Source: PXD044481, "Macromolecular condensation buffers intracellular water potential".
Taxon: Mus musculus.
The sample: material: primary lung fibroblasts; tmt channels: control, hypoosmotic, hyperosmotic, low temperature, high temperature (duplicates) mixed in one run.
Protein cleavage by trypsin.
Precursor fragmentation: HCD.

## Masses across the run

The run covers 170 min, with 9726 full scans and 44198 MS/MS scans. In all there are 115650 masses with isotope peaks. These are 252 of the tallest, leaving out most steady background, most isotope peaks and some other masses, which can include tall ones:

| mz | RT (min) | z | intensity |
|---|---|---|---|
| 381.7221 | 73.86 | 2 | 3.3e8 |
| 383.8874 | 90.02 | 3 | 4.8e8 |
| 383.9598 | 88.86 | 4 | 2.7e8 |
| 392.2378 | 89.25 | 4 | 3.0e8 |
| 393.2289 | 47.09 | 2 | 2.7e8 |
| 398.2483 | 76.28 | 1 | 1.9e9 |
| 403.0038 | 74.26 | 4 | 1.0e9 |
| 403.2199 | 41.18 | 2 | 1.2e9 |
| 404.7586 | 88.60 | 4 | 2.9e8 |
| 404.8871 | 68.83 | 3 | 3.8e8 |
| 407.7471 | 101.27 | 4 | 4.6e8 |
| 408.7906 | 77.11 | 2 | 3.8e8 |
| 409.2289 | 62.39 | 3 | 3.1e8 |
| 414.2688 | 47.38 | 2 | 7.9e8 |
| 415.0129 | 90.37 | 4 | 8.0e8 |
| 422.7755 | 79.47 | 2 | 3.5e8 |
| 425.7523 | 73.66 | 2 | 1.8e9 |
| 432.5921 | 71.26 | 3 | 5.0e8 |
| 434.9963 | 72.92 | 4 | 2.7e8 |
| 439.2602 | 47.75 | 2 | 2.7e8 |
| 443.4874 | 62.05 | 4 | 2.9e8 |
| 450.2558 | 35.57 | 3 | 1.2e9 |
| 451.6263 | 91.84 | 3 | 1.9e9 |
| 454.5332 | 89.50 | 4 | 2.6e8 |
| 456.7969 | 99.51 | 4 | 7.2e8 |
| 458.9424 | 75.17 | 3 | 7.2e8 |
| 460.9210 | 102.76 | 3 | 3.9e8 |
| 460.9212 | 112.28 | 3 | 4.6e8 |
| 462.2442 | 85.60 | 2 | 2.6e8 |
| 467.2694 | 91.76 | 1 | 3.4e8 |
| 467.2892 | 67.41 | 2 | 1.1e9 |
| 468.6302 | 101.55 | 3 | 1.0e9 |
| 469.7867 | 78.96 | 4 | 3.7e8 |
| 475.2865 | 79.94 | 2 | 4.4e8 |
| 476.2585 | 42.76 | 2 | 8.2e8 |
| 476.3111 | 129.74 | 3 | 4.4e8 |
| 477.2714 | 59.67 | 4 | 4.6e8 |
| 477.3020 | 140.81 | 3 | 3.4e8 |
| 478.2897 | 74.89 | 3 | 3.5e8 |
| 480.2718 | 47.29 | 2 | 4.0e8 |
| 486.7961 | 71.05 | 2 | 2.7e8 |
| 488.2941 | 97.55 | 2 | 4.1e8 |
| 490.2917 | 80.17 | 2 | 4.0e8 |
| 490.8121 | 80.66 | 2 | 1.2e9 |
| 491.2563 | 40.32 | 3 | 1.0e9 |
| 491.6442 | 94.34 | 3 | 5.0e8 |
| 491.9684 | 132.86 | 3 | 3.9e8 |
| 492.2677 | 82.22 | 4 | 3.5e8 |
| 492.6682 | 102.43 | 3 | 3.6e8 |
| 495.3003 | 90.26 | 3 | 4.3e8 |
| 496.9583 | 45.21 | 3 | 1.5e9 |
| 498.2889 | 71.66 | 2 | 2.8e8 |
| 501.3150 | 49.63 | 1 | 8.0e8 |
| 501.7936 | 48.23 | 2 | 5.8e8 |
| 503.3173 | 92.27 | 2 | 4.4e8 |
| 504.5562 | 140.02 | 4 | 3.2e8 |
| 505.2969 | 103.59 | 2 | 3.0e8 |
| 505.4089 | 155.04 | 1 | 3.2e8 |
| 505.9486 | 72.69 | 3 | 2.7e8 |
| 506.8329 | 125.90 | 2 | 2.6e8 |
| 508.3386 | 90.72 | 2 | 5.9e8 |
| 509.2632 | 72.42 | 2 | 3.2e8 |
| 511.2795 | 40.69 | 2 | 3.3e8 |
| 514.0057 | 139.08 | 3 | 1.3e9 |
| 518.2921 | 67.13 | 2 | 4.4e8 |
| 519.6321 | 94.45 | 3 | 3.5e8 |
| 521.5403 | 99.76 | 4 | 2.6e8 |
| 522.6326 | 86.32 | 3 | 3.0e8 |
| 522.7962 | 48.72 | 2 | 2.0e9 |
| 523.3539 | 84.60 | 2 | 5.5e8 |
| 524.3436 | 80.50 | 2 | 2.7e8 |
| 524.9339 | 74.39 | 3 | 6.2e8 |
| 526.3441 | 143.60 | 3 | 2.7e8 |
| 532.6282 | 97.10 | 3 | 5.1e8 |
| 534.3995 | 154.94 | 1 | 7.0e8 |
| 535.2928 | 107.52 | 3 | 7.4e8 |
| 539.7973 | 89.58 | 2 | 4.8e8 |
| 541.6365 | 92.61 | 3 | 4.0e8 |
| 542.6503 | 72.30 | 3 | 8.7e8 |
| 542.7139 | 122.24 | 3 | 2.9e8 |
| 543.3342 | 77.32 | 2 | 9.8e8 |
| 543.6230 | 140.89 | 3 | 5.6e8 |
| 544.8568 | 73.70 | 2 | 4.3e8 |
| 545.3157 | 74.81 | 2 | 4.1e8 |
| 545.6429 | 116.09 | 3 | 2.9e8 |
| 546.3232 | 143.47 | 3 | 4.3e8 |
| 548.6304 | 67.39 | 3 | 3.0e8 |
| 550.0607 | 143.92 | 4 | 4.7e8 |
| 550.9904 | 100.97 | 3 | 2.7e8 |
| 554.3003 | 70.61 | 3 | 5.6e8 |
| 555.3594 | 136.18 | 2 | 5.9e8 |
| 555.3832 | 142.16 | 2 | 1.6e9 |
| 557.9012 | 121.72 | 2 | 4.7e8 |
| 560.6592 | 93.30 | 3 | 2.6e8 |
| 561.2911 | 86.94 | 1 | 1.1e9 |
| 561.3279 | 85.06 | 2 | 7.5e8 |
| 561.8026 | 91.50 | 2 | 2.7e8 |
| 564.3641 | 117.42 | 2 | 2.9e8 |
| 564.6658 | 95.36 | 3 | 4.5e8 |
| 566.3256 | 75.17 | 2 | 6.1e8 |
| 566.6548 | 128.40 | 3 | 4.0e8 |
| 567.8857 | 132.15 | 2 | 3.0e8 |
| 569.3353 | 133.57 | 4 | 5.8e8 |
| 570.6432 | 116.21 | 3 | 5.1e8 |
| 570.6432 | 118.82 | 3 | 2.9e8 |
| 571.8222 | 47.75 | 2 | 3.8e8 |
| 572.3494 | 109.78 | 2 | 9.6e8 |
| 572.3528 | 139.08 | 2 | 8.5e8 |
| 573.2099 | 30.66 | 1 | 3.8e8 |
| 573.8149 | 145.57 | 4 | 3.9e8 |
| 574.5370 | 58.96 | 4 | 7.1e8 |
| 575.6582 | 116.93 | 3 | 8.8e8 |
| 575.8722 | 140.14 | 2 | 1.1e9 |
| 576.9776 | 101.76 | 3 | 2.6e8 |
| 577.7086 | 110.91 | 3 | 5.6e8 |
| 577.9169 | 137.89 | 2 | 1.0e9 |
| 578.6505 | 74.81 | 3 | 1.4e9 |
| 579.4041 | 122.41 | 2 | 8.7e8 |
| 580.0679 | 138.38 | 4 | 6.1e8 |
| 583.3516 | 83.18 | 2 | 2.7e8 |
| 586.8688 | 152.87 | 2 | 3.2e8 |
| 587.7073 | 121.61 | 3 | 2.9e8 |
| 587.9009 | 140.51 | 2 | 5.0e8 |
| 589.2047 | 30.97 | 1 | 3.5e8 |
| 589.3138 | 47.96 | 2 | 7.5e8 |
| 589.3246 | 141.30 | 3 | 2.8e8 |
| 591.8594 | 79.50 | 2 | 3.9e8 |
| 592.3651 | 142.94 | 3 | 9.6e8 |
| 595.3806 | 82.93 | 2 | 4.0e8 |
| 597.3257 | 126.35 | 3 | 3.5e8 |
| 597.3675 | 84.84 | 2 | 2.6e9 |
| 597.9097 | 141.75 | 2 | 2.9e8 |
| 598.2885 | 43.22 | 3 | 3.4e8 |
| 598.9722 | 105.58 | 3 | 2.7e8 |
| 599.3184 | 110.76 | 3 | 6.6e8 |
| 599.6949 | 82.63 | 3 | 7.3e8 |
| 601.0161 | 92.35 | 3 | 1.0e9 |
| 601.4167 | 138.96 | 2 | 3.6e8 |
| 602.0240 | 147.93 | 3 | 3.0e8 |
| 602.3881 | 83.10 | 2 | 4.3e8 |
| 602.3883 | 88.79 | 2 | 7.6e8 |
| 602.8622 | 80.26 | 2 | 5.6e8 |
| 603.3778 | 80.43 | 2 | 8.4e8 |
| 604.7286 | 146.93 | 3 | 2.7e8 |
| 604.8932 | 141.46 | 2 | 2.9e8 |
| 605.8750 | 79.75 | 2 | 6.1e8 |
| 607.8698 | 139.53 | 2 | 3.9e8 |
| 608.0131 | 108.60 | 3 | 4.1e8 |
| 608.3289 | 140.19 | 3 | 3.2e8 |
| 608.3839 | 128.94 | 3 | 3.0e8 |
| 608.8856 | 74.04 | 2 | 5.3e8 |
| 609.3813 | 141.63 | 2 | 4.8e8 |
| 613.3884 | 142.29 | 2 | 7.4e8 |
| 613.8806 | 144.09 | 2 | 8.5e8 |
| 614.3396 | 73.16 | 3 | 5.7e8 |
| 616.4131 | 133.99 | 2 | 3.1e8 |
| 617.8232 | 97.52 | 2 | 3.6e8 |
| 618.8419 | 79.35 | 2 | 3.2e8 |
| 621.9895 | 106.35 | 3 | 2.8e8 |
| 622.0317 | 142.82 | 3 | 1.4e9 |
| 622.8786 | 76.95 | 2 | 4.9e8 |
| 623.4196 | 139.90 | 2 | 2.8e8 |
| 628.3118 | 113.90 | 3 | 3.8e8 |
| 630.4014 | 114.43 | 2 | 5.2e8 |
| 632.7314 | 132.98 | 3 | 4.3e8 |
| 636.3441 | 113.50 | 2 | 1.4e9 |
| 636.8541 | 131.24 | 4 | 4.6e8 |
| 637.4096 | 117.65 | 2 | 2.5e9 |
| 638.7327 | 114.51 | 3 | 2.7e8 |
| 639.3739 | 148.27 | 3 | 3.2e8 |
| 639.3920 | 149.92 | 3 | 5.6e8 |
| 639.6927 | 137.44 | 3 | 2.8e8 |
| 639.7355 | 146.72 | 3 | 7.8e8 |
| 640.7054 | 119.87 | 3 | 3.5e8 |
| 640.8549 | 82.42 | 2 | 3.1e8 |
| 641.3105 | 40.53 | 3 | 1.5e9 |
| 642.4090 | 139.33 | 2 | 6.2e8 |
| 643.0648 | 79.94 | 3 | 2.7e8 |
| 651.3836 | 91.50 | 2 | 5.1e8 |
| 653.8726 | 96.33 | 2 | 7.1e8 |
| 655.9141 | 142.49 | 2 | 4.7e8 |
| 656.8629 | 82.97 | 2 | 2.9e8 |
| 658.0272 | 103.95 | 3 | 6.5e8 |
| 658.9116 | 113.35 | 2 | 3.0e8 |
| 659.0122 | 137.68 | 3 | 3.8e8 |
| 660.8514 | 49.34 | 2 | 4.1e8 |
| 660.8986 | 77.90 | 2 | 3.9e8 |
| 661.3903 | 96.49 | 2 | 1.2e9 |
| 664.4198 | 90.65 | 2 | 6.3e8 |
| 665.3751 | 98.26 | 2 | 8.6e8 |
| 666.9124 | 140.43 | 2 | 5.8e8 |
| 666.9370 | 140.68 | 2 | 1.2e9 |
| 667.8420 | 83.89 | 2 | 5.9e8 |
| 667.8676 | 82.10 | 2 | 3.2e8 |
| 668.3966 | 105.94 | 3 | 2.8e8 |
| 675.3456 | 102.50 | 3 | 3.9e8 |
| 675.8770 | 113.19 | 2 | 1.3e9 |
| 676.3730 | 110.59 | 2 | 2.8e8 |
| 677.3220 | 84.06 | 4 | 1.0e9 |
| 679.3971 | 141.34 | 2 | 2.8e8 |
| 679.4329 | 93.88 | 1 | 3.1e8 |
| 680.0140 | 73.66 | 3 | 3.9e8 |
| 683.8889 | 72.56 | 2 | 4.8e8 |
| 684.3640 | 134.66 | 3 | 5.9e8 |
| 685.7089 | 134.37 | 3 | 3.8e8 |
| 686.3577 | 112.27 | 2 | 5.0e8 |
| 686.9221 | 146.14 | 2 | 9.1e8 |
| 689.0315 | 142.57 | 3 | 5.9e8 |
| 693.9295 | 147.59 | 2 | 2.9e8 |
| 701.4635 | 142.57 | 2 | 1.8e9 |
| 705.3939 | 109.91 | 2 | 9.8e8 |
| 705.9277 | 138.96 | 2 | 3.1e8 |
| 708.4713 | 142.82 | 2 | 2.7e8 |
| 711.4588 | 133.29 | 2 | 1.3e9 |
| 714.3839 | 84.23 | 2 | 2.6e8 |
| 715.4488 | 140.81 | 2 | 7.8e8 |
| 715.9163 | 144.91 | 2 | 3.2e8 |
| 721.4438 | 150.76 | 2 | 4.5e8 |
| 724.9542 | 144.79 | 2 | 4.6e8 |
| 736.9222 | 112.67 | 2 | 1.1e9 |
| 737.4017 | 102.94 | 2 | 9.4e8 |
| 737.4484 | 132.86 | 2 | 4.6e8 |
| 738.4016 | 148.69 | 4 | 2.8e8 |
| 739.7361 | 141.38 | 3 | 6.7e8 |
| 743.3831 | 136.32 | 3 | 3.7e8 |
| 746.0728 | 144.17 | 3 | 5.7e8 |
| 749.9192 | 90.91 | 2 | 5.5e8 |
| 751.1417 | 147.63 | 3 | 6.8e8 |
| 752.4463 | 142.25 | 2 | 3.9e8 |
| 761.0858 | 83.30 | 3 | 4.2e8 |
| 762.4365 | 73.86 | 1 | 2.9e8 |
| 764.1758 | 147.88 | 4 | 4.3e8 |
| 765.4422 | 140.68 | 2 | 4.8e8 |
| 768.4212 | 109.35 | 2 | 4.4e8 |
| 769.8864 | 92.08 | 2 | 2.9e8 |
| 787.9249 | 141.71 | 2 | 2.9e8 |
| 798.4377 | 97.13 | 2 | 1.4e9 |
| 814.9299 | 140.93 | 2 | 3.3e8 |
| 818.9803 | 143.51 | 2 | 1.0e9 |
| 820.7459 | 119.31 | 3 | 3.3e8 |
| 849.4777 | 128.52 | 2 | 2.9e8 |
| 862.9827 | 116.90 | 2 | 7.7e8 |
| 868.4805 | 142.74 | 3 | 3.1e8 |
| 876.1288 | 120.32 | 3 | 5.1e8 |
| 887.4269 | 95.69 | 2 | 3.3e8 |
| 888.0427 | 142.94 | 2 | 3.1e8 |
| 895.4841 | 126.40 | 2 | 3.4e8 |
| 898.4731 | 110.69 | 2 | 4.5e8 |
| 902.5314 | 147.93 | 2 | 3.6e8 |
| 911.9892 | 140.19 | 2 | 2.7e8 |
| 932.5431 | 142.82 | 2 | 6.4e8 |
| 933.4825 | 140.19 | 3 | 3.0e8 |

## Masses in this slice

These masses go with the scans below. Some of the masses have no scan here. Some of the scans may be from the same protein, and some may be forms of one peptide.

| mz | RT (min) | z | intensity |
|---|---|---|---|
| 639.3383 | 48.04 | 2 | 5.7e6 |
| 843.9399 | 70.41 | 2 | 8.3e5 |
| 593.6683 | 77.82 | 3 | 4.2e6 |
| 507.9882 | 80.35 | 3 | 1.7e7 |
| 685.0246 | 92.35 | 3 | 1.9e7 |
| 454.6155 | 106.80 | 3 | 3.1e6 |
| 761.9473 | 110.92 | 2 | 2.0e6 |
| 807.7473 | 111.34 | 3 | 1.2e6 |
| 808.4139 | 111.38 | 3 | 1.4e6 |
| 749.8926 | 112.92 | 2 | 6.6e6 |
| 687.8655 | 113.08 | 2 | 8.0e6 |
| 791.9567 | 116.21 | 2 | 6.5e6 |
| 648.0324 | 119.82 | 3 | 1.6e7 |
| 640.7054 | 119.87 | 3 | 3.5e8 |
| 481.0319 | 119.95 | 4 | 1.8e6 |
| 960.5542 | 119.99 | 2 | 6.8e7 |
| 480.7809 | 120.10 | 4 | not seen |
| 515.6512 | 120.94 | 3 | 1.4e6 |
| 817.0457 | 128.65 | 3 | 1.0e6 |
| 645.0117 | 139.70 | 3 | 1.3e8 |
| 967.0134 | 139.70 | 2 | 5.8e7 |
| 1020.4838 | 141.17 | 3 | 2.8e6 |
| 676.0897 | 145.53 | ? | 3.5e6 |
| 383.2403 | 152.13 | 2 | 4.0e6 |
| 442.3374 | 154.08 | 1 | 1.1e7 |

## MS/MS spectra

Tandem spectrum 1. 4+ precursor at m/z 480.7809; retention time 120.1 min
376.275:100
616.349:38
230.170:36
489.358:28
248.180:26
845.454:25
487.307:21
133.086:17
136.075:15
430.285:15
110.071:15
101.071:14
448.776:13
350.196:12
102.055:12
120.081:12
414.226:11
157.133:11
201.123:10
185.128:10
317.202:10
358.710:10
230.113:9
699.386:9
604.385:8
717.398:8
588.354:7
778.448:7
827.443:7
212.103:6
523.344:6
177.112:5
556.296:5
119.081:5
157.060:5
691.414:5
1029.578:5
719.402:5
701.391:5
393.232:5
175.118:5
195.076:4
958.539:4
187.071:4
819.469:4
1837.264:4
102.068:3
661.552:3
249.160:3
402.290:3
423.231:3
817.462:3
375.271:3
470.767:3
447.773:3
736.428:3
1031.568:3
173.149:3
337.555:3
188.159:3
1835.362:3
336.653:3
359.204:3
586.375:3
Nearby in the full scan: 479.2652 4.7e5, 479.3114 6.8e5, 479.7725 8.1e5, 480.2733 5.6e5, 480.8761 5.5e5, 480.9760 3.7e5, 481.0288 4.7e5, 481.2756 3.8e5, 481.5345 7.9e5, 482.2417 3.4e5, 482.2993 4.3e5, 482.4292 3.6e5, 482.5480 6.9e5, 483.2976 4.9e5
Matches:
1) (+229.16)-SLGETQLALSSDLK(+229.16) - 99%
Protein: Cytoskeleton-associated protein 4 (Ckap4, Q8BMK4)
Assignments: 101.071 = imm. Q, 102.055 = imm. E, 157.133 = internal LA-CO, 185.128 = internal LA, 187.071 = internal GE, 201.123 = internal LS, 212.103 = internal TQ-H2O, 230.113 = internal TQ, 230.170 = intact tag, 317.202 = b1, 359.204 = y11(4+), 376.275 = y1, 402.290 = a2, 430.285 = b2, 487.307 = b3, 489.358 = y2, 586.375 = y3-H2O, 588.354 = a4, 604.385 = y3, 616.349 = b4, 691.414 = y4, 699.386 = b5-H2O, 717.398 = b5, 778.448 = y5, 817.462 = a6, 827.443 = b6-H2O, 845.454 = b6, 958.539 = b7, 1029.578 = b8

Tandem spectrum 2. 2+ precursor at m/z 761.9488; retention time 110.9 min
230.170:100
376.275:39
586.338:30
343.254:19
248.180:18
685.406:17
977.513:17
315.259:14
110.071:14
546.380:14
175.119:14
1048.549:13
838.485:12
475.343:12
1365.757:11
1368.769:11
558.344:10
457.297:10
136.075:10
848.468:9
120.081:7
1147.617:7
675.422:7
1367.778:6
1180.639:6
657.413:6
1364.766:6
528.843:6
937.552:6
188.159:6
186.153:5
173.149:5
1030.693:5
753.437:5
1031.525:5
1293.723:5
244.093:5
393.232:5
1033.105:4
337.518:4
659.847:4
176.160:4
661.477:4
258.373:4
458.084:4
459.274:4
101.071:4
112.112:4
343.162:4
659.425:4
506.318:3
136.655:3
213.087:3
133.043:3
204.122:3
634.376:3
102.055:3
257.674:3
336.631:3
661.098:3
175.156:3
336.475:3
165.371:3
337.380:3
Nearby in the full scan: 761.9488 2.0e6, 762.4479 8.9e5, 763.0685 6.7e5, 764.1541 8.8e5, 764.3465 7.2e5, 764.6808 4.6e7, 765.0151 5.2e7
Matches:
1) (+229.16)-LNEVYEAVK(+229.16) - 99%
Protein: Protein polybromo-1 (Pbrm1, Q8BSQ9)
Assignments: 102.055 = imm. E, 136.075 = imm. Y, 230.170 = intact tag, 244.093 = internal NE, 315.259 = a1, 343.162 = internal NEV, 343.254 = b1, 376.275 = y1, 457.297 = b2, 475.343 = y2, 546.380 = y3, 558.344 = a3, 586.338 = b3, 657.413 = y4-H2O, 675.422 = y4, 685.406 = b4, 753.437 = parent-NH3(2+), 838.485 = y5, 848.468 = b5, 937.552 = y6, 977.513 = b6, 1031.525 = b7-NH3, 1048.549 = b7, 1147.617 = b8, 1180.639 = y8

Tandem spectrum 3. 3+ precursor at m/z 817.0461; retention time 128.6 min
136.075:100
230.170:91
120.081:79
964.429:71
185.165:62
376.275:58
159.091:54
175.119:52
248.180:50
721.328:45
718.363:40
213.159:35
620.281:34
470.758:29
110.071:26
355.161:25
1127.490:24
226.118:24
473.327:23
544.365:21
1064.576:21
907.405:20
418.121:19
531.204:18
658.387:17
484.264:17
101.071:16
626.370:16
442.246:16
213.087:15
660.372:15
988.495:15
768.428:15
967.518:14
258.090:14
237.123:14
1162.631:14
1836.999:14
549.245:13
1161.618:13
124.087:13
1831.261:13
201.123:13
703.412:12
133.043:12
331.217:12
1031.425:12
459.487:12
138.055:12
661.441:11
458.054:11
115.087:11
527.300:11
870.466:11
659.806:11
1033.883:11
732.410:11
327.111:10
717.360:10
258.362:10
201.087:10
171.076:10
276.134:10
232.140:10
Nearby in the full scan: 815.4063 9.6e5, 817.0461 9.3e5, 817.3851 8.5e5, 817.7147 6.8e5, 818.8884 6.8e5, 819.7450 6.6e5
Matches: no reliable match

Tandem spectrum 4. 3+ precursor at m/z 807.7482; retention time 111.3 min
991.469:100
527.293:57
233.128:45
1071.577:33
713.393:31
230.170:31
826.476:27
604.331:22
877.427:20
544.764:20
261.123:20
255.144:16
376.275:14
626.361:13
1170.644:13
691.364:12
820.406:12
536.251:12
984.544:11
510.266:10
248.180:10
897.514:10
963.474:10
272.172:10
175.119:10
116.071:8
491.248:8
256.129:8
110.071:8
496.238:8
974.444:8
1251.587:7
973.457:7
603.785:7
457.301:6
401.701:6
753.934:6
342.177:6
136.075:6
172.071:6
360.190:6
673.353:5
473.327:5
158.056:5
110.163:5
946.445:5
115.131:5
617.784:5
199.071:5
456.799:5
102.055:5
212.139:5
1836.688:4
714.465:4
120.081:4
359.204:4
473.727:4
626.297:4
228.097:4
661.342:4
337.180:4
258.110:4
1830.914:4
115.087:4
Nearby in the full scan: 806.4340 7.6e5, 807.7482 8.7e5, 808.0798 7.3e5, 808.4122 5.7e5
Matches:
1) (+229.16)-TC(+57.02)LSEGNPYVSSALSVPASPR - 99%
Protein: Pleckstrin homology-like domain family B member 2 (Phldb2, Q8K1N2)
Assignments: 102.055 = imm. E, 136.075 = imm. Y, 172.071 = internal GN, 175.119 = y1, 230.170 = intact tag, 233.128 = internal PY-CO, 255.144 = y2-NH3, 256.129 = internal PAS, 261.123 = internal PY, 272.172 = y2, 342.177 = y3-NH3, 359.204 = y3, 360.190 = internal PYV, 491.248 = b2, 510.266 = y5-NH3, 527.293 = y5, 604.331 = b3, 626.361 = y6, 673.353 = b4-H2O, 691.364 = b4, 713.393 = y7, 820.406 = b5, 826.476 = y8, 877.427 = b6, 897.514 = y9, 963.474 = a7, 973.457 = b7-H2O, 974.444 = b7-NH3, 984.544 = y10, 991.469 = b7, 1071.577 = y11, 1170.644 = y12, 1251.587 = b9

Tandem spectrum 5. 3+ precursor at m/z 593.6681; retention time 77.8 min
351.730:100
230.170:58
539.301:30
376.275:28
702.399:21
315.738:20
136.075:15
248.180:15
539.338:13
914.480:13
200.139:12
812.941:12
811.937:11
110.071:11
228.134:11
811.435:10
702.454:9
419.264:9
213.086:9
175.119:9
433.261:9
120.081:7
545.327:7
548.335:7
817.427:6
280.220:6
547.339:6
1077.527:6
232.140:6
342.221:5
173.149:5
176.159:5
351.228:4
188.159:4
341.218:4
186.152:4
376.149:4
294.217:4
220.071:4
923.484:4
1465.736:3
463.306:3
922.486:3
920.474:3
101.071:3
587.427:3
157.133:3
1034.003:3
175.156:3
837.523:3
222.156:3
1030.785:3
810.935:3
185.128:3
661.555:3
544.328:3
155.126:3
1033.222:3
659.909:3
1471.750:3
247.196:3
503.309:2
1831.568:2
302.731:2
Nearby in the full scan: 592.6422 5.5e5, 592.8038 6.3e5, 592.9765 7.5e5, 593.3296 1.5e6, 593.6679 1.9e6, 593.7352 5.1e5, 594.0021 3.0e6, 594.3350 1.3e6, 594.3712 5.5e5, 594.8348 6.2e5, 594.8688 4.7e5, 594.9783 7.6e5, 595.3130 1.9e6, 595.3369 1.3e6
Matches:
1) (+229.16)-K(+229.16)DYPDYYK(+229.16) - 99%
Protein: Protein polybromo-1 (Pbrm1, Q8BSQ9)
Assignments: 136.075 = imm. Y, 213.086 = internal PD, 230.170 = intact tag, 294.217 = b1(2+), 351.730 = b2(2+), 376.149 = internal DYP, 376.275 = y1, 433.261 = b3(2+), 539.301 = b5(2+), 539.338 = y2, 587.427 = b1, 702.399 = y3, 702.454 = b2, 817.427 = y4, 837.523 = a3, 914.480 = y5

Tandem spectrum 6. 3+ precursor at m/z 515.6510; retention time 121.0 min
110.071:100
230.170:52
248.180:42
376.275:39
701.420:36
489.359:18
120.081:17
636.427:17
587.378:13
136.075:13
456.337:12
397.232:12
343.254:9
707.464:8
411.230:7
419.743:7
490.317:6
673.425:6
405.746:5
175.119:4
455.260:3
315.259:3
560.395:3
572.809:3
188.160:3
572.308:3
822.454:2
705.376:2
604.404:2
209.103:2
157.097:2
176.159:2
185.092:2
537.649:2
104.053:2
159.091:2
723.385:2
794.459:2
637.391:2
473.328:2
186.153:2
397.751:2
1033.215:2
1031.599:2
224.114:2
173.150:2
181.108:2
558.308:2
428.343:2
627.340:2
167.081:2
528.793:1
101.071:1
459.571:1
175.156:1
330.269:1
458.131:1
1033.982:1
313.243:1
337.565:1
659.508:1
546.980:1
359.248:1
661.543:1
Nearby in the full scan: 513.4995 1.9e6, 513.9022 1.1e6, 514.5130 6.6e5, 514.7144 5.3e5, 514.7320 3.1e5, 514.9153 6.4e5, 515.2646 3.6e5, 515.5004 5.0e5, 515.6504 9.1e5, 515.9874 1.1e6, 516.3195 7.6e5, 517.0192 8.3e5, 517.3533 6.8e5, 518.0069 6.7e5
Matches:
1) (+229.16)-LLMNHAFIK(+229.16) - 99%
Protein: Dual specificity mitogen-activated protein kinase kinase 2 (Map2k2, Q63932)
Assignments: 104.053 = imm. M, 110.071 = imm. H, 120.081 = imm. F, 181.108 = internal HA-CO, 209.103 = internal HA, 230.170 = intact tag, 315.259 = a1, 343.254 = b1, 359.248 = y1-NH3, 376.275 = y1, 411.230 = b5-NH3(2+), 419.743 = b5(2+), 428.343 = a2, 455.260 = b6(2+), 456.337 = b2, 489.359 = y2, 528.793 = b7(2+), 587.378 = b3, 636.427 = y3, 673.425 = a4, 701.420 = b4, 707.464 = y4

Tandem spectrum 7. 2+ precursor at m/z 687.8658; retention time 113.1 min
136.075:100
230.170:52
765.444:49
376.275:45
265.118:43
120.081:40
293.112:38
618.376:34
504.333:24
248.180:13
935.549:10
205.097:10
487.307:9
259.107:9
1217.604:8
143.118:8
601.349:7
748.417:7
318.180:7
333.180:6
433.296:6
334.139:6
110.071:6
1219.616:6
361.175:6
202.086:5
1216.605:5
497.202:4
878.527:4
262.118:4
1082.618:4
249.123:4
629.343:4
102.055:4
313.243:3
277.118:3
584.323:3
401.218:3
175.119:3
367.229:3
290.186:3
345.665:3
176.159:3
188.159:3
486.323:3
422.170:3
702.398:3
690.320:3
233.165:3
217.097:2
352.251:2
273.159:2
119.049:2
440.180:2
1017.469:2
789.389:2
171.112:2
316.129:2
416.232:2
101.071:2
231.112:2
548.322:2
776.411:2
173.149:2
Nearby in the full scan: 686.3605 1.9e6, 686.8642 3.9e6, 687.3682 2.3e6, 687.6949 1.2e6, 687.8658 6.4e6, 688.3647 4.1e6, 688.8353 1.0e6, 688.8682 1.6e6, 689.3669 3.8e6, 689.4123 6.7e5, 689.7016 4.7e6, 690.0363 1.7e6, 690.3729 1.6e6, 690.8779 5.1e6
Matches:
1) YEFGIFNQK(+229.16) - 99%
Protein: Glycogen phosphorylase, brain form (Pygb, Q8CI94) (or a close relative)
Assignments: 101.071 = imm. Q, 102.055 = imm. E, 120.081 = imm. F, 136.075 = imm. Y, 143.118 = internal GI-CO, 171.112 = internal GI, 205.097 = internal FG, 230.170 = intact tag, 249.123 = internal EF-CO, 259.107 = internal EF-H2O, 262.118 = internal FN, 265.118 = a2, 277.118 = internal EF, 293.112 = b2, 316.129 = internal EFG-H2O, 318.180 = internal FGI, 334.139 = internal EFG, 376.275 = y1, 422.170 = b3-H2O, 440.180 = b3, 486.323 = y2-H2O, 487.307 = y2-NH3, 497.202 = b4, 504.333 = y2, 601.349 = y3-NH3, 618.376 = y3, 748.417 = y4-NH3, 765.444 = y4, 878.527 = y5, 935.549 = y6, 1082.618 = y7

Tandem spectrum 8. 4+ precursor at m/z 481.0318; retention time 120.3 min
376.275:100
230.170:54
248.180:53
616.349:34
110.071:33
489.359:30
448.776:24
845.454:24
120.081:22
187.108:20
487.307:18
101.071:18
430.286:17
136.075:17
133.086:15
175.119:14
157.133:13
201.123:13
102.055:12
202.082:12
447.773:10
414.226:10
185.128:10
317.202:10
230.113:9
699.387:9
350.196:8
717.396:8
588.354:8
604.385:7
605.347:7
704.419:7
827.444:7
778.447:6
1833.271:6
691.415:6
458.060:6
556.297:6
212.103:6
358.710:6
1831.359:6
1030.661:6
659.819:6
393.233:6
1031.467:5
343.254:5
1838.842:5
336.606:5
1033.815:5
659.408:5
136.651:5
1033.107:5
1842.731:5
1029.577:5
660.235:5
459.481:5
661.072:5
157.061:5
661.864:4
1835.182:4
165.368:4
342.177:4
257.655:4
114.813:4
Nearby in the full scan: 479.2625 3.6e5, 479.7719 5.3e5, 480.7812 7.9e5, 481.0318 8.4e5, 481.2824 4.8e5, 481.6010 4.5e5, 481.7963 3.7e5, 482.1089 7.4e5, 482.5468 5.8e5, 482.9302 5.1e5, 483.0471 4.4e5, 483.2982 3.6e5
Matches:
1) (+229.16)-SLGETQLALSSDLK(+229.16) picked at isotope +1 - 99%
Protein: Cytoskeleton-associated protein 4 (Ckap4, Q8BMK4)
Assignments: 101.071 = imm. Q, 102.055 = imm. E, 230.170 = intact tag, 317.202 = b1, 376.275 = y1, 430.286 = b2, 487.307 = b3, 489.359 = y2, 588.354 = a4, 604.385 = y3, 616.349 = b4, 691.415 = y4, 699.387 = b5-H2O, 717.396 = b5, 778.447 = y5, 827.444 = b6-H2O, 845.454 = b6, 1029.577 = b8

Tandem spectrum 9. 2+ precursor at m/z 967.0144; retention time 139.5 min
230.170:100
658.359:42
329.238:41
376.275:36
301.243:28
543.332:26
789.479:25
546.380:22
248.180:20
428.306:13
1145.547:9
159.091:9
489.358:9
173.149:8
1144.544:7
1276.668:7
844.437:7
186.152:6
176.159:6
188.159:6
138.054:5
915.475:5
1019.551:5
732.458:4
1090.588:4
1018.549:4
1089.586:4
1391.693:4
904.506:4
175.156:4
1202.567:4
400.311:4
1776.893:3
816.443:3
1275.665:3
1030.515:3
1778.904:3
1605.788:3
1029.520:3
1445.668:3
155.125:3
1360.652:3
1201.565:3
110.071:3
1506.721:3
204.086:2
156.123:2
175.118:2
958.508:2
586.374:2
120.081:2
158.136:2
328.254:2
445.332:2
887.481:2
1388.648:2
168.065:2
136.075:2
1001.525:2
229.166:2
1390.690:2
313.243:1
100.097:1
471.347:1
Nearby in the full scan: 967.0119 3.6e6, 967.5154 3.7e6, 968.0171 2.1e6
Matches:
1) (+229.16)-VVDDWANDGWGLK(+229.16) - 99%
Protein: Calnexin (Canx, P35564)
Assignments: 159.091 = imm. W, 230.170 = intact tag, 301.243 = a1, 329.238 = b1, 376.275 = y1, 400.311 = a2, 428.306 = b2, 471.347 = y2-H2O, 489.358 = y2, 543.332 = b3, 546.380 = y3, 658.359 = b4, 732.458 = y4, 789.479 = y5, 816.443 = a5, 844.437 = b5, 887.481 = y6-NH3, 904.506 = y6, 915.475 = b6, 1001.525 = y7-NH3, 1018.549 = y7, 1019.551 = y7+i, 1029.520 = b7, 1030.515 = b7+i, 1089.586 = y8, 1090.588 = y8+i, 1144.544 = b8, 1145.547 = b8+i, 1201.565 = b9, 1202.567 = b9+i, 1275.665 = y9, 1390.690 = y10

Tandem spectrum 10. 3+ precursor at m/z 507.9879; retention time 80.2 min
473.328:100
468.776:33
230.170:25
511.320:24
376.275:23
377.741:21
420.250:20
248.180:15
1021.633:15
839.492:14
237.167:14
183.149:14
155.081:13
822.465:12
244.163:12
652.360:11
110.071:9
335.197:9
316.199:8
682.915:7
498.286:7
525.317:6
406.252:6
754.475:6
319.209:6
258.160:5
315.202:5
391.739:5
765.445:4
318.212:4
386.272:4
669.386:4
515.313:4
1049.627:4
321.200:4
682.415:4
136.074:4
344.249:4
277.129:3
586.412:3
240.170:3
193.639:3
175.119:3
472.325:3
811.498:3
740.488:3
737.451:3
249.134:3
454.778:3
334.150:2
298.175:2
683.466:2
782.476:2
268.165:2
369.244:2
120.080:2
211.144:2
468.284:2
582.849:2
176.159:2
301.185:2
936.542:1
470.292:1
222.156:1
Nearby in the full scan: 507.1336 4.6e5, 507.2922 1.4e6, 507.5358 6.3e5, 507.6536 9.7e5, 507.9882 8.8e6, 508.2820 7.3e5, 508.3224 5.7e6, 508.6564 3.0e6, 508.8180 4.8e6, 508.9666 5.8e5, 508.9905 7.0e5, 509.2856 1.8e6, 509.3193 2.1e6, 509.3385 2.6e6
Matches:
1) (+229.16)-REPGLGPIPK(+229.16) - 99%
Protein: Integrin alpha-11 (Itga11, P61622)
Assignments: 155.081 = internal PG, 183.149 = internal PI-CO, 193.639 = b1(2+), 211.144 = internal PI, 230.170 = intact tag, 237.167 = y2(2+), 258.160 = b2(2+), 268.165 = internal PGL, 298.175 = b3-NH3(2+), 335.197 = b4(2+), 376.275 = y1, 386.272 = b1, 391.739 = b5(2+), 420.250 = b6(2+), 468.776 = b7(2+), 473.328 = y2, 498.286 = b2-NH3, 515.313 = b2, 525.317 = b8(2+), 586.412 = y3, 652.360 = b4-NH3, 669.386 = b4, 683.466 = y4, 740.488 = y5, 754.475 = a5, 765.445 = b5-NH3, 782.476 = b5, 811.498 = a6, 822.465 = b6-NH3, 839.492 = b6, 936.542 = b7, 1021.633 = a8, 1049.627 = b8

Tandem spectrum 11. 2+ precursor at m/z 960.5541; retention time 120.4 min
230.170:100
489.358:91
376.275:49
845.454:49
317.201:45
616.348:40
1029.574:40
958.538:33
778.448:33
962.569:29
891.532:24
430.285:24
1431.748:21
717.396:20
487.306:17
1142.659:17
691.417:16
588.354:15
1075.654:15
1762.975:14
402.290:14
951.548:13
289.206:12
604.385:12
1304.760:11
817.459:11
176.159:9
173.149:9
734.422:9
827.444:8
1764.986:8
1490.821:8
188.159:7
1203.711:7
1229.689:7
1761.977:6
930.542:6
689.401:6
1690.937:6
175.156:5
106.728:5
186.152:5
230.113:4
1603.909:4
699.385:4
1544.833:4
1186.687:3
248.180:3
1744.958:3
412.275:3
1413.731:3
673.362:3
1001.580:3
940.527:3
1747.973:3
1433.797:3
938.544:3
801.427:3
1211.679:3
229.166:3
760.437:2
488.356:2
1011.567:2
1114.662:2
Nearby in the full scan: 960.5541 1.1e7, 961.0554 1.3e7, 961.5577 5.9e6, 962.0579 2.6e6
The same neutral mass as scan 1, in a different charge state and at about the same time. The peaks in common include that scan's b6, b7, b8, y1, y2, y3, y4 and y5.
Matches:
1) (+229.16)-SLGETQLALSSDLK(+229.16) - 99%
Protein: Cytoskeleton-associated protein 4 (Ckap4, Q8BMK4)
Assignments: 230.113 = internal TQ, 230.170 = intact tag, 289.206 = a1, 317.201 = b1, 376.275 = y1, 402.290 = a2, 412.275 = b2-H2O, 430.285 = b2, 487.306 = b3, 489.358 = y2, 588.354 = a4, 604.385 = y3, 616.348 = b4, 689.401 = a5, 691.417 = y4, 699.385 = b5-H2O, 717.396 = b5, 760.437 = y5-H2O, 778.448 = y5, 817.459 = a6, 827.444 = b6-H2O, 845.454 = b6, 891.532 = y6, 930.542 = a7, 940.527 = b7-H2O, 951.548 = parent-H2O(2+), 958.538 = b7, 962.569 = y7, 1001.580 = a8, 1011.567 = b8-H2O, 1029.574 = b8, 1075.654 = y8, 1114.662 = a9, 1142.659 = b9, 1186.687 = y9-NH3, 1203.711 = y9, 1211.679 = b10-H2O, 1229.689 = b10, 1304.760 = y10, 1413.731 = b12-H2O, 1431.748 = b12, 1433.797 = y11, 1490.821 = y12, 1544.833 = b13, 1603.909 = y13

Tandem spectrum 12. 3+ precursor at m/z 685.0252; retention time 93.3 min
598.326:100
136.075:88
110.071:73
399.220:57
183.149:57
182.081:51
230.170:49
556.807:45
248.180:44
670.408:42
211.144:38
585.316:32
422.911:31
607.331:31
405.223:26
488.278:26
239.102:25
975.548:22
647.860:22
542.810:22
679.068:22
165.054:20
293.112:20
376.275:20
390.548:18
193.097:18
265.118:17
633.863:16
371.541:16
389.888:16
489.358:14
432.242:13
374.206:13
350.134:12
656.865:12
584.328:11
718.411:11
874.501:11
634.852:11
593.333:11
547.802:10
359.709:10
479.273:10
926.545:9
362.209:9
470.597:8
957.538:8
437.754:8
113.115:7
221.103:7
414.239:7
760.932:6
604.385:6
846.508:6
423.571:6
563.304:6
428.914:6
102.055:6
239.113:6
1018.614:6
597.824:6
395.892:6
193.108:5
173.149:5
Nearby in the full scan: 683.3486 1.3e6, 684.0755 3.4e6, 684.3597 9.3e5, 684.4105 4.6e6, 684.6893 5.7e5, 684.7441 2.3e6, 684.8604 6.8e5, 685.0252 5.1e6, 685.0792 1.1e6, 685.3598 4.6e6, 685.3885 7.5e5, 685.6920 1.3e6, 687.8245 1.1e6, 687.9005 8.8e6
Matches: unassigned

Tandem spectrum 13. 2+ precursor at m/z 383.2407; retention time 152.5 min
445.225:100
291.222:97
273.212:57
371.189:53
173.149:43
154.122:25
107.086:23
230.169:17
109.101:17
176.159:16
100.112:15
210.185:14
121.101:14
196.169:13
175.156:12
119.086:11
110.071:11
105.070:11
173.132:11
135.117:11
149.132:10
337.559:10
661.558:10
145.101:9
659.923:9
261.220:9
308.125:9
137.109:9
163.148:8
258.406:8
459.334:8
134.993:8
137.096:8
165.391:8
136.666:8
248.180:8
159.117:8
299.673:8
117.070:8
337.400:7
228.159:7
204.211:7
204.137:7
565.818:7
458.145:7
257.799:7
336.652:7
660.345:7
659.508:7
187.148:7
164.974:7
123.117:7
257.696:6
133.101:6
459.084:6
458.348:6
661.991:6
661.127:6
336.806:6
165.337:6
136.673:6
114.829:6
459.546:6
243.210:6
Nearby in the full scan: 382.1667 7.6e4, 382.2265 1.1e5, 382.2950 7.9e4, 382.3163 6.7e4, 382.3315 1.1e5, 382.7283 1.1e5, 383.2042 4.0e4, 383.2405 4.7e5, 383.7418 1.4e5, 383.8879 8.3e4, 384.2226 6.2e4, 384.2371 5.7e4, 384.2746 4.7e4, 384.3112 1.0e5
Matches: unassigned

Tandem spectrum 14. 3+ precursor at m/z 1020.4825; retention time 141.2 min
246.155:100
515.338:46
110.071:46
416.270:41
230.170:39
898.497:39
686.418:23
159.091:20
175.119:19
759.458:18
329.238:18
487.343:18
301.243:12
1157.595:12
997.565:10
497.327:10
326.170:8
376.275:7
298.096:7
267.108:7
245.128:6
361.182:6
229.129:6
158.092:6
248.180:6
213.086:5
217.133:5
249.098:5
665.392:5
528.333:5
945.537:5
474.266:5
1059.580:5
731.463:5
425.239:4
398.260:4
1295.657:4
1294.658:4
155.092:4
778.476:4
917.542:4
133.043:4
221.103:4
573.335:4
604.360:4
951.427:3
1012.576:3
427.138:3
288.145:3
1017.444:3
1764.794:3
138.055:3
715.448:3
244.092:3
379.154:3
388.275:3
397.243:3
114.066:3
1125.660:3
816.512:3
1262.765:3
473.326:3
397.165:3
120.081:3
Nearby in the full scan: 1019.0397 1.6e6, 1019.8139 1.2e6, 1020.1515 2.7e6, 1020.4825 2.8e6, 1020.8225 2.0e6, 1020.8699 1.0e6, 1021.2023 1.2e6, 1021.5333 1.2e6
Matches:
1) (+229.16)-VSVPFWNGC(+57.02)NEDEHC(+57.02)VPDLVLDAR picked at isotope +2 - 80%
2) (+229.16)-VSVPFWNGC(+57.02)N(+0.98)EDEHC(+57.02)VPDLVLDAR picked at isotope +1 - 15%
Either deamidation, or the instrument picked a heavier isotope.
Protein: Integrin alpha-11 (Itga11, P61622)
Assignments, taking the likeliest candidate: 110.071 = imm. H, 120.081 = imm. F, 133.043 = imm. C(cam), 158.092 = y1-NH3, 159.091 = imm. W, 175.119 = y1, 213.086 = internal PD, 217.133 = internal PF-CO, 229.129 = y2-NH3, 230.170 = intact tag, 244.092 = internal NE, 245.128 = internal PF, 246.155 = y2, 249.098 = internal EH-H2O, 267.108 = internal EH, 298.096 = internal HC(+57.02), 301.243 = a1, 326.170 = internal PDL, 329.238 = b1, 361.182 = y3, 388.275 = a2, 397.165 = internal HC(+57.02)V, 398.260 = b2-H2O, 416.270 = b2, 425.239 = internal VPDL, 427.138 = internal EHC(+57.02), 474.266 = y4, 487.343 = a3, 497.327 = b3-H2O, 515.338 = b3, 573.335 = y5, 686.418 = y6, 731.463 = a5, 759.458 = b5, 898.497 = y8, 917.542 = a6, 945.537 = b6, 997.565 = y9, 1059.580 = b7, 1157.595 = y10, 1294.658 = y11, 1295.657 = y11+i, 1764.794 = y15-NH3

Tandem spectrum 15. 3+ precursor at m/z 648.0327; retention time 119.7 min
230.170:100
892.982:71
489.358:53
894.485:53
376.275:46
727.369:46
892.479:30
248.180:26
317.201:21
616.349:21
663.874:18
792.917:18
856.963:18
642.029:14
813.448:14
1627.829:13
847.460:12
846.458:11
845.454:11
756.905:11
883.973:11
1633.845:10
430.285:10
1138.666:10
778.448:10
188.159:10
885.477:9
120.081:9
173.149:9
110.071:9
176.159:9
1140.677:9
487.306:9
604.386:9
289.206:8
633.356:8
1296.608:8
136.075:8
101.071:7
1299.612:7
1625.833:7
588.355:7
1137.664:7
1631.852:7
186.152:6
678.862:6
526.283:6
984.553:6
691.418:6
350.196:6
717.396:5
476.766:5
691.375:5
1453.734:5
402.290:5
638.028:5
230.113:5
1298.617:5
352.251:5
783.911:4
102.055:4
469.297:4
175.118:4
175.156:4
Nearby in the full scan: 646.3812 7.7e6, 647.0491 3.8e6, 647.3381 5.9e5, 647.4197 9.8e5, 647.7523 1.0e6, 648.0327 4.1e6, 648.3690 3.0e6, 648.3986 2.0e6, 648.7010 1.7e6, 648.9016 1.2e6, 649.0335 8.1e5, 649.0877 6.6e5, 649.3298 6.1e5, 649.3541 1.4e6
Matches: unassigned

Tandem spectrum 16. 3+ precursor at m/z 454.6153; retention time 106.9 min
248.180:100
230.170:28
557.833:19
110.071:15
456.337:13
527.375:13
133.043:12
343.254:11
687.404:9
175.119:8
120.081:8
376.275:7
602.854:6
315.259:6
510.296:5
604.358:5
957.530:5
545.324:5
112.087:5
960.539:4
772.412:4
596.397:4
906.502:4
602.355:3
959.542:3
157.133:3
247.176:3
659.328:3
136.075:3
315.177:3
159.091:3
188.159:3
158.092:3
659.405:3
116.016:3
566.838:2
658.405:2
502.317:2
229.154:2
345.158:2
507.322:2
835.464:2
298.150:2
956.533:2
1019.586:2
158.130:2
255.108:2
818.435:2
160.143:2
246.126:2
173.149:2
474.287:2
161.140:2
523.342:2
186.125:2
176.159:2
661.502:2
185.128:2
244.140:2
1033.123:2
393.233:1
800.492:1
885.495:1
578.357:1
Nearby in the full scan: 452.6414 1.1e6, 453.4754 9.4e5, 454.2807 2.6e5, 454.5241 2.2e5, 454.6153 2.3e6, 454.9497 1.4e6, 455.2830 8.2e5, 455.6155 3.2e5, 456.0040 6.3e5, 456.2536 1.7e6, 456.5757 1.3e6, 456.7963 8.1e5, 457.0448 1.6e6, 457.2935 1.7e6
Matches:
1) (+229.16)-LLAC(+57.02)LEGK(+229.16) - 90%
Protein: tRNA (32-2'-O)-methyltransferase regulator THADA (Thada, A8C756)
Assignments: 133.043 = imm. C(cam), 230.170 = intact tag, 315.259 = a1, 343.254 = b1, 345.158 = internal LAC(+57.02), 376.275 = y1, 456.337 = b2, 510.296 = y7(2+), 527.375 = b3, 658.405 = y4-NH3, 687.404 = b4, 800.492 = b5, 818.435 = y5-NH3, 835.464 = y5, 906.502 = y6, 1019.586 = y7

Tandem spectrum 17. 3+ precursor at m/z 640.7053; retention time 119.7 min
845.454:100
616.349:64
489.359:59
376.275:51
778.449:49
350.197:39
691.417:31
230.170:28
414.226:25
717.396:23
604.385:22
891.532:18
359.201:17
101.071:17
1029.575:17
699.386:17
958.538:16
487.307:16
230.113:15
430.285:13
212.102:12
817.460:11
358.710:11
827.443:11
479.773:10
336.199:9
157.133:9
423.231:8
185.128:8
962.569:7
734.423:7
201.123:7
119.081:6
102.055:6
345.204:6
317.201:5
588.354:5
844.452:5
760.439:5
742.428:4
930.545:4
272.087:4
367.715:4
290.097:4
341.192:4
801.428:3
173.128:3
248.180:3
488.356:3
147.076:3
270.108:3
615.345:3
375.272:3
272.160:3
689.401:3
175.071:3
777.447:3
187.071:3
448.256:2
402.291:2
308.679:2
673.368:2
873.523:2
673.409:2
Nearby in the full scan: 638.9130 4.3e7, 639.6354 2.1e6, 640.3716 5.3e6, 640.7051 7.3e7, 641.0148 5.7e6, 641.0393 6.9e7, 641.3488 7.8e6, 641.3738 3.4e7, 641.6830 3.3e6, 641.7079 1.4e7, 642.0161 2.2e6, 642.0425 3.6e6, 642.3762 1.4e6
Same neutral mass as scan 1, in a different charge state and at about the same time. Recurring here: that scan's b6, b7, b8, y1, y2, y3, y4 and y5.
Matches:
1) (+229.16)-SLGETQLALSSDLK(+229.16) - 99%
Protein: Cytoskeleton-associated protein 4 (Ckap4, Q8BMK4)
Assignments: 101.071 = imm. Q, 102.055 = imm. E, 147.076 = internal SS-CO, 157.133 = internal LA-CO, 173.128 = internal LS-CO, 175.071 = internal SS, 185.128 = internal LA, 187.071 = internal GE, 201.123 = internal LS, 212.102 = internal TQ-H2O, 230.113 = internal TQ, 230.170 = intact tag, 272.087 = internal SSD-H2O, 272.160 = internal ALS, 290.097 = internal SSD, 317.201 = b1, 376.275 = y1, 402.291 = a2, 430.285 = b2, 487.307 = b3, 489.359 = y2, 588.354 = a4, 604.385 = y3, 616.349 = b4, 673.409 = y4-H2O, 689.401 = a5, 691.417 = y4, 699.386 = b5-H2O, 717.396 = b5, 760.439 = y5-H2O, 778.449 = y5, 817.460 = a6, 827.443 = b6-H2O, 845.454 = b6, 873.523 = y6-H2O, 891.532 = y6, 930.545 = a7, 958.538 = b7, 962.569 = y7, 1029.575 = b8

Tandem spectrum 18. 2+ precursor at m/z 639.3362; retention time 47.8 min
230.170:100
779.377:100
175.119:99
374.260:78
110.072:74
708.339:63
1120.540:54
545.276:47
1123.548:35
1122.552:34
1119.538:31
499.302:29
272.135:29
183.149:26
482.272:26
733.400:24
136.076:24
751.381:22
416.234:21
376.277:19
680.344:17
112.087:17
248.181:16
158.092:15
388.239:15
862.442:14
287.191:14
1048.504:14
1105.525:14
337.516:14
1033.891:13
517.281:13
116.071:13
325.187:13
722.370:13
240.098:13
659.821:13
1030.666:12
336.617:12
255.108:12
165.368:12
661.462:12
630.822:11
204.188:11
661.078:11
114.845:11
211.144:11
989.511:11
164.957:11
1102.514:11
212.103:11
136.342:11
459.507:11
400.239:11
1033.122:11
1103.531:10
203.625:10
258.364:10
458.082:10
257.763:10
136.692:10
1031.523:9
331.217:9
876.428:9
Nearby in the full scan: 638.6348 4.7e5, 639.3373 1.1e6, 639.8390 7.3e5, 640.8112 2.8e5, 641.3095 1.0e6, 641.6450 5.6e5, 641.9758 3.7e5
Matches:
1) (+229.16)-GEEYAPINR - 99%
Protein: Alpha-L-iduronidase (Idua, P48441)
Assignments: 112.087 = imm. R-NH3, 136.076 = imm. Y, 158.092 = y1-NH3, 175.119 = y1, 230.170 = intact tag, 272.135 = y2-NH3, 287.191 = b1, 325.187 = internal PIN, 388.239 = a2, 416.234 = b2, 482.272 = y4-NH3, 499.302 = y4, 517.281 = a3, 545.276 = b3, 630.822 = parent-NH3(2+), 680.344 = a4, 708.339 = b4, 733.400 = y6, 751.381 = a5, 779.377 = b5, 862.442 = y7, 876.428 = b6, 989.511 = b7

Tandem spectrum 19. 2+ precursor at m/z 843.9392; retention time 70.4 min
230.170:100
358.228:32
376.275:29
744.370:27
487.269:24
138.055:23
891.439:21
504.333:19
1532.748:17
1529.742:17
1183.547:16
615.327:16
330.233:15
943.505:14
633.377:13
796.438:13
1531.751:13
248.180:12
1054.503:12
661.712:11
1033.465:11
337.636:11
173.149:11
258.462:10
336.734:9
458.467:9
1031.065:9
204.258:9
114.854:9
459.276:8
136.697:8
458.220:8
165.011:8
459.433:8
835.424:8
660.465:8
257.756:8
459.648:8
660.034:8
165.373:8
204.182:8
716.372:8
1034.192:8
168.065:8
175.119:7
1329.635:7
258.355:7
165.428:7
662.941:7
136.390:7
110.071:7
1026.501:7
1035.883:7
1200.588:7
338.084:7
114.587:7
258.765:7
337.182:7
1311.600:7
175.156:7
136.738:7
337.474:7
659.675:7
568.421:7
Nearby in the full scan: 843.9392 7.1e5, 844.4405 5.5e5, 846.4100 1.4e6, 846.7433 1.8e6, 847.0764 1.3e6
Matches:
1) (+229.16)-QEQEFYEQK(+229.16) - 99%
Protein: E3 ubiquitin-protein ligase RNF216 (Rnf216, P58283)
Assignments: 230.170 = intact tag, 330.233 = a1, 358.228 = b1, 376.275 = y1, 459.276 = a2, 487.269 = b2, 504.333 = y2, 615.327 = b3, 633.377 = y3, 716.372 = a4, 744.370 = b4, 796.438 = y4, 835.424 = parent-NH3(2+), 891.439 = b5, 943.505 = y5, 1026.501 = a6, 1054.503 = b6, 1183.547 = b7, 1311.600 = b8

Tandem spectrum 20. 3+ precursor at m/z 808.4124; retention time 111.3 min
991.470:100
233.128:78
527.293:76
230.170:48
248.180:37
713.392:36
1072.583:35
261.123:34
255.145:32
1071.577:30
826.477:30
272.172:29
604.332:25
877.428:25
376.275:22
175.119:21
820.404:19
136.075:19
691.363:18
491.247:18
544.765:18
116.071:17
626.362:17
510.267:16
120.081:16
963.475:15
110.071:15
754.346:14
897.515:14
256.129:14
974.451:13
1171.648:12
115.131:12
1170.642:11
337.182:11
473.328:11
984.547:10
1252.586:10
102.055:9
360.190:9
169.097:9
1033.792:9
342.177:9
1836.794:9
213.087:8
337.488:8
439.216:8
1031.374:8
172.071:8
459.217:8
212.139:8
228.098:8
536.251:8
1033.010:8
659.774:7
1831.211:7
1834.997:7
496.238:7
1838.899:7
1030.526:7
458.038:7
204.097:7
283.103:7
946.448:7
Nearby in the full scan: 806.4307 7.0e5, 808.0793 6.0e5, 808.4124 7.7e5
Matches:
1) (+229.16)-TC(+57.02)LSEGNPYVSSALSVPASPR picked at isotope +2 - 99%
Protein: Pleckstrin homology-like domain family B member 2 (Phldb2, Q8K1N2)
Assignments: 102.055 = imm. E, 136.075 = imm. Y, 169.097 = internal PA, 172.071 = internal GN, 175.119 = y1, 230.170 = intact tag, 233.128 = internal PY-CO, 255.145 = y2-NH3, 256.129 = internal PAS, 261.123 = internal PY, 272.172 = y2, 342.177 = y3-NH3, 360.190 = internal PYV, 491.247 = b2, 510.267 = y5-NH3, 527.293 = y5, 604.332 = b3, 626.362 = y6, 691.363 = b4, 713.392 = y7, 820.404 = b5, 826.477 = y8, 877.428 = b6, 897.515 = y9, 963.475 = a7, 974.451 = b7-NH3, 984.547 = y10, 991.470 = b7, 1071.577 = y11, 1072.583 = y11+i, 1170.642 = y12, 1171.648 = y12+i

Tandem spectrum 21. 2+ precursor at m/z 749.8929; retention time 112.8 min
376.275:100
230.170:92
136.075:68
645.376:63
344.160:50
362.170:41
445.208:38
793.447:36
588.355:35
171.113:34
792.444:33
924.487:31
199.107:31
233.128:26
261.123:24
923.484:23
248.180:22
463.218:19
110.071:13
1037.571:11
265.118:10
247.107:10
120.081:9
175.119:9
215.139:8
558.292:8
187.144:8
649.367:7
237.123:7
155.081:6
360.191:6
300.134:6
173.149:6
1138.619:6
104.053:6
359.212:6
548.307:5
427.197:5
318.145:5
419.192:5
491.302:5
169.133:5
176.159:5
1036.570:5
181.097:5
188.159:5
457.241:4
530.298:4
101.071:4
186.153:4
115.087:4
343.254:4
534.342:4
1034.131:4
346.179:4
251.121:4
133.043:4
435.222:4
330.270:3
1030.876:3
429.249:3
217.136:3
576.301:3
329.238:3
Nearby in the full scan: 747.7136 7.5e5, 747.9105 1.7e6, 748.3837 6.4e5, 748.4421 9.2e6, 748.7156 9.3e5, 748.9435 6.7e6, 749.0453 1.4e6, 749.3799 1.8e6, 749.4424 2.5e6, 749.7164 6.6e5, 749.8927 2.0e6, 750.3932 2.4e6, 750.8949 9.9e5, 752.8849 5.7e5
Matches:
1) TPYTIMFGPDK(+229.16) - 99%
Protein: Calnexin (Canx, P35564)
Assignments: 104.053 = imm. M, 120.081 = imm. F, 136.075 = imm. Y, 155.081 = internal GP, 171.113 = a2, 181.097 = b2-H2O, 187.144 = internal TI-CO, 199.107 = b2, 215.139 = internal TI, 230.170 = intact tag, 233.128 = internal PY-CO, 237.123 = internal YT-CO, 247.107 = internal YT-H2O, 261.123 = internal PY, 265.118 = internal YT, 344.160 = b3-H2O, 346.179 = internal TIM, 362.170 = b3, 376.275 = y1, 435.222 = a4, 445.208 = b4-H2O, 463.218 = b4, 491.302 = y2, 548.307 = a5, 558.292 = b5-H2O, 576.301 = b5, 588.355 = y3, 645.376 = y4, 792.444 = y5, 923.484 = y6, 1036.570 = y7

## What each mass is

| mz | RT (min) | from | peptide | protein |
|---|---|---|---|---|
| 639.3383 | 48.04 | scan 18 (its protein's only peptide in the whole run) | (+229.16)-GEEYAPINR | Idua (rests on one peptide) |
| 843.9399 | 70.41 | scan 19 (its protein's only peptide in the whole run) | (+229.16)-QEQEFYEQK(+229.16) | Rnf216 (rests on one peptide) |
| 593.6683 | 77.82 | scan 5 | (+229.16)-K(+229.16)DYPDYYK(+229.16) | Pbrm1 |
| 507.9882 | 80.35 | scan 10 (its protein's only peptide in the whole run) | (+229.16)-REPGLGPIPK(+229.16) | Itga11 (rests on one peptide) |
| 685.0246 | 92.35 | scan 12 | unlabelled | - |
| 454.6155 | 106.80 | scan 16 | (+229.16)-LLAC(+57.02)LEGK(+229.16) | Thada |
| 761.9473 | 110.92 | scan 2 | (+229.16)-LNEVYEAVK(+229.16) | Pbrm1 |
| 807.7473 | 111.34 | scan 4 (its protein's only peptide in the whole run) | (+229.16)-TC(+57.02)LSEGNPYVSSALSVPASPR | Phldb2 (rests on one peptide) |
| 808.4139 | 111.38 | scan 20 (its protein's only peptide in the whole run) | (+229.16)-TC(+57.02)LSEGNPYVSSALSVPASPR picked at isotope +2 | Phldb2 (rests on one peptide) |
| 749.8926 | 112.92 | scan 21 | TPYTIMFGPDK(+229.16) | Canx |
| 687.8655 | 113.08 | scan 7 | YEFGIFNQK(+229.16) | Pygb (or a close relative) |
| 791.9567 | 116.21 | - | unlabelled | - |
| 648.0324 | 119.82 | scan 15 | unlabelled | - |
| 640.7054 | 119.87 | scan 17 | (+229.16)-SLGETQLALSSDLK(+229.16) | Ckap4 |
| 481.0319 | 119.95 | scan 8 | (+229.16)-SLGETQLALSSDLK(+229.16) picked at isotope +1 | Ckap4 |
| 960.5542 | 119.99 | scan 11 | (+229.16)-SLGETQLALSSDLK(+229.16) | Ckap4 |
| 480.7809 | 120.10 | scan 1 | (+229.16)-SLGETQLALSSDLK(+229.16) | Ckap4 |
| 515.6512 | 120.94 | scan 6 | (+229.16)-LLMNHAFIK(+229.16) | Map2k2 |
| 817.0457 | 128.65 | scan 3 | unlabelled | - |
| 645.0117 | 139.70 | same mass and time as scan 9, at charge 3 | (+229.16)-VVDDWANDGWGLK(+229.16) | Canx |
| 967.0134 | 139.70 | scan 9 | (+229.16)-VVDDWANDGWGLK(+229.16) | Canx |
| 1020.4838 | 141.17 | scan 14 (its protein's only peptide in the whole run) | (+229.16)-VSVPFWNGC(+57.02)NEDEHC(+57.02)VPDLVLDAR picked at isotope +2 (uncertain) | Itga11 (rests on one peptide) |
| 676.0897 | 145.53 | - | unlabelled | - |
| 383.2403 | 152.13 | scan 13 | unlabelled | - |
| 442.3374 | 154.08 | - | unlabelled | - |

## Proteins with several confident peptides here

- Scans 2 and 5: 2 peptides of Protein polybromo-1 (Pbrm1, Q8BSQ9). These scans cover residues 553-560 and 662-670 of its 1634 residues.
- Scans 9 and 21: 2 peptides of Calnexin (Canx, P35564). These scans cover residues 184-194 and 447-459 of its 591 residues.
- Scans 10 and 14: 2 peptides of Integrin alpha-11 (Itga11, P61622). These scans cover residues 773-796 and 1176-1185 of its 1188 residues.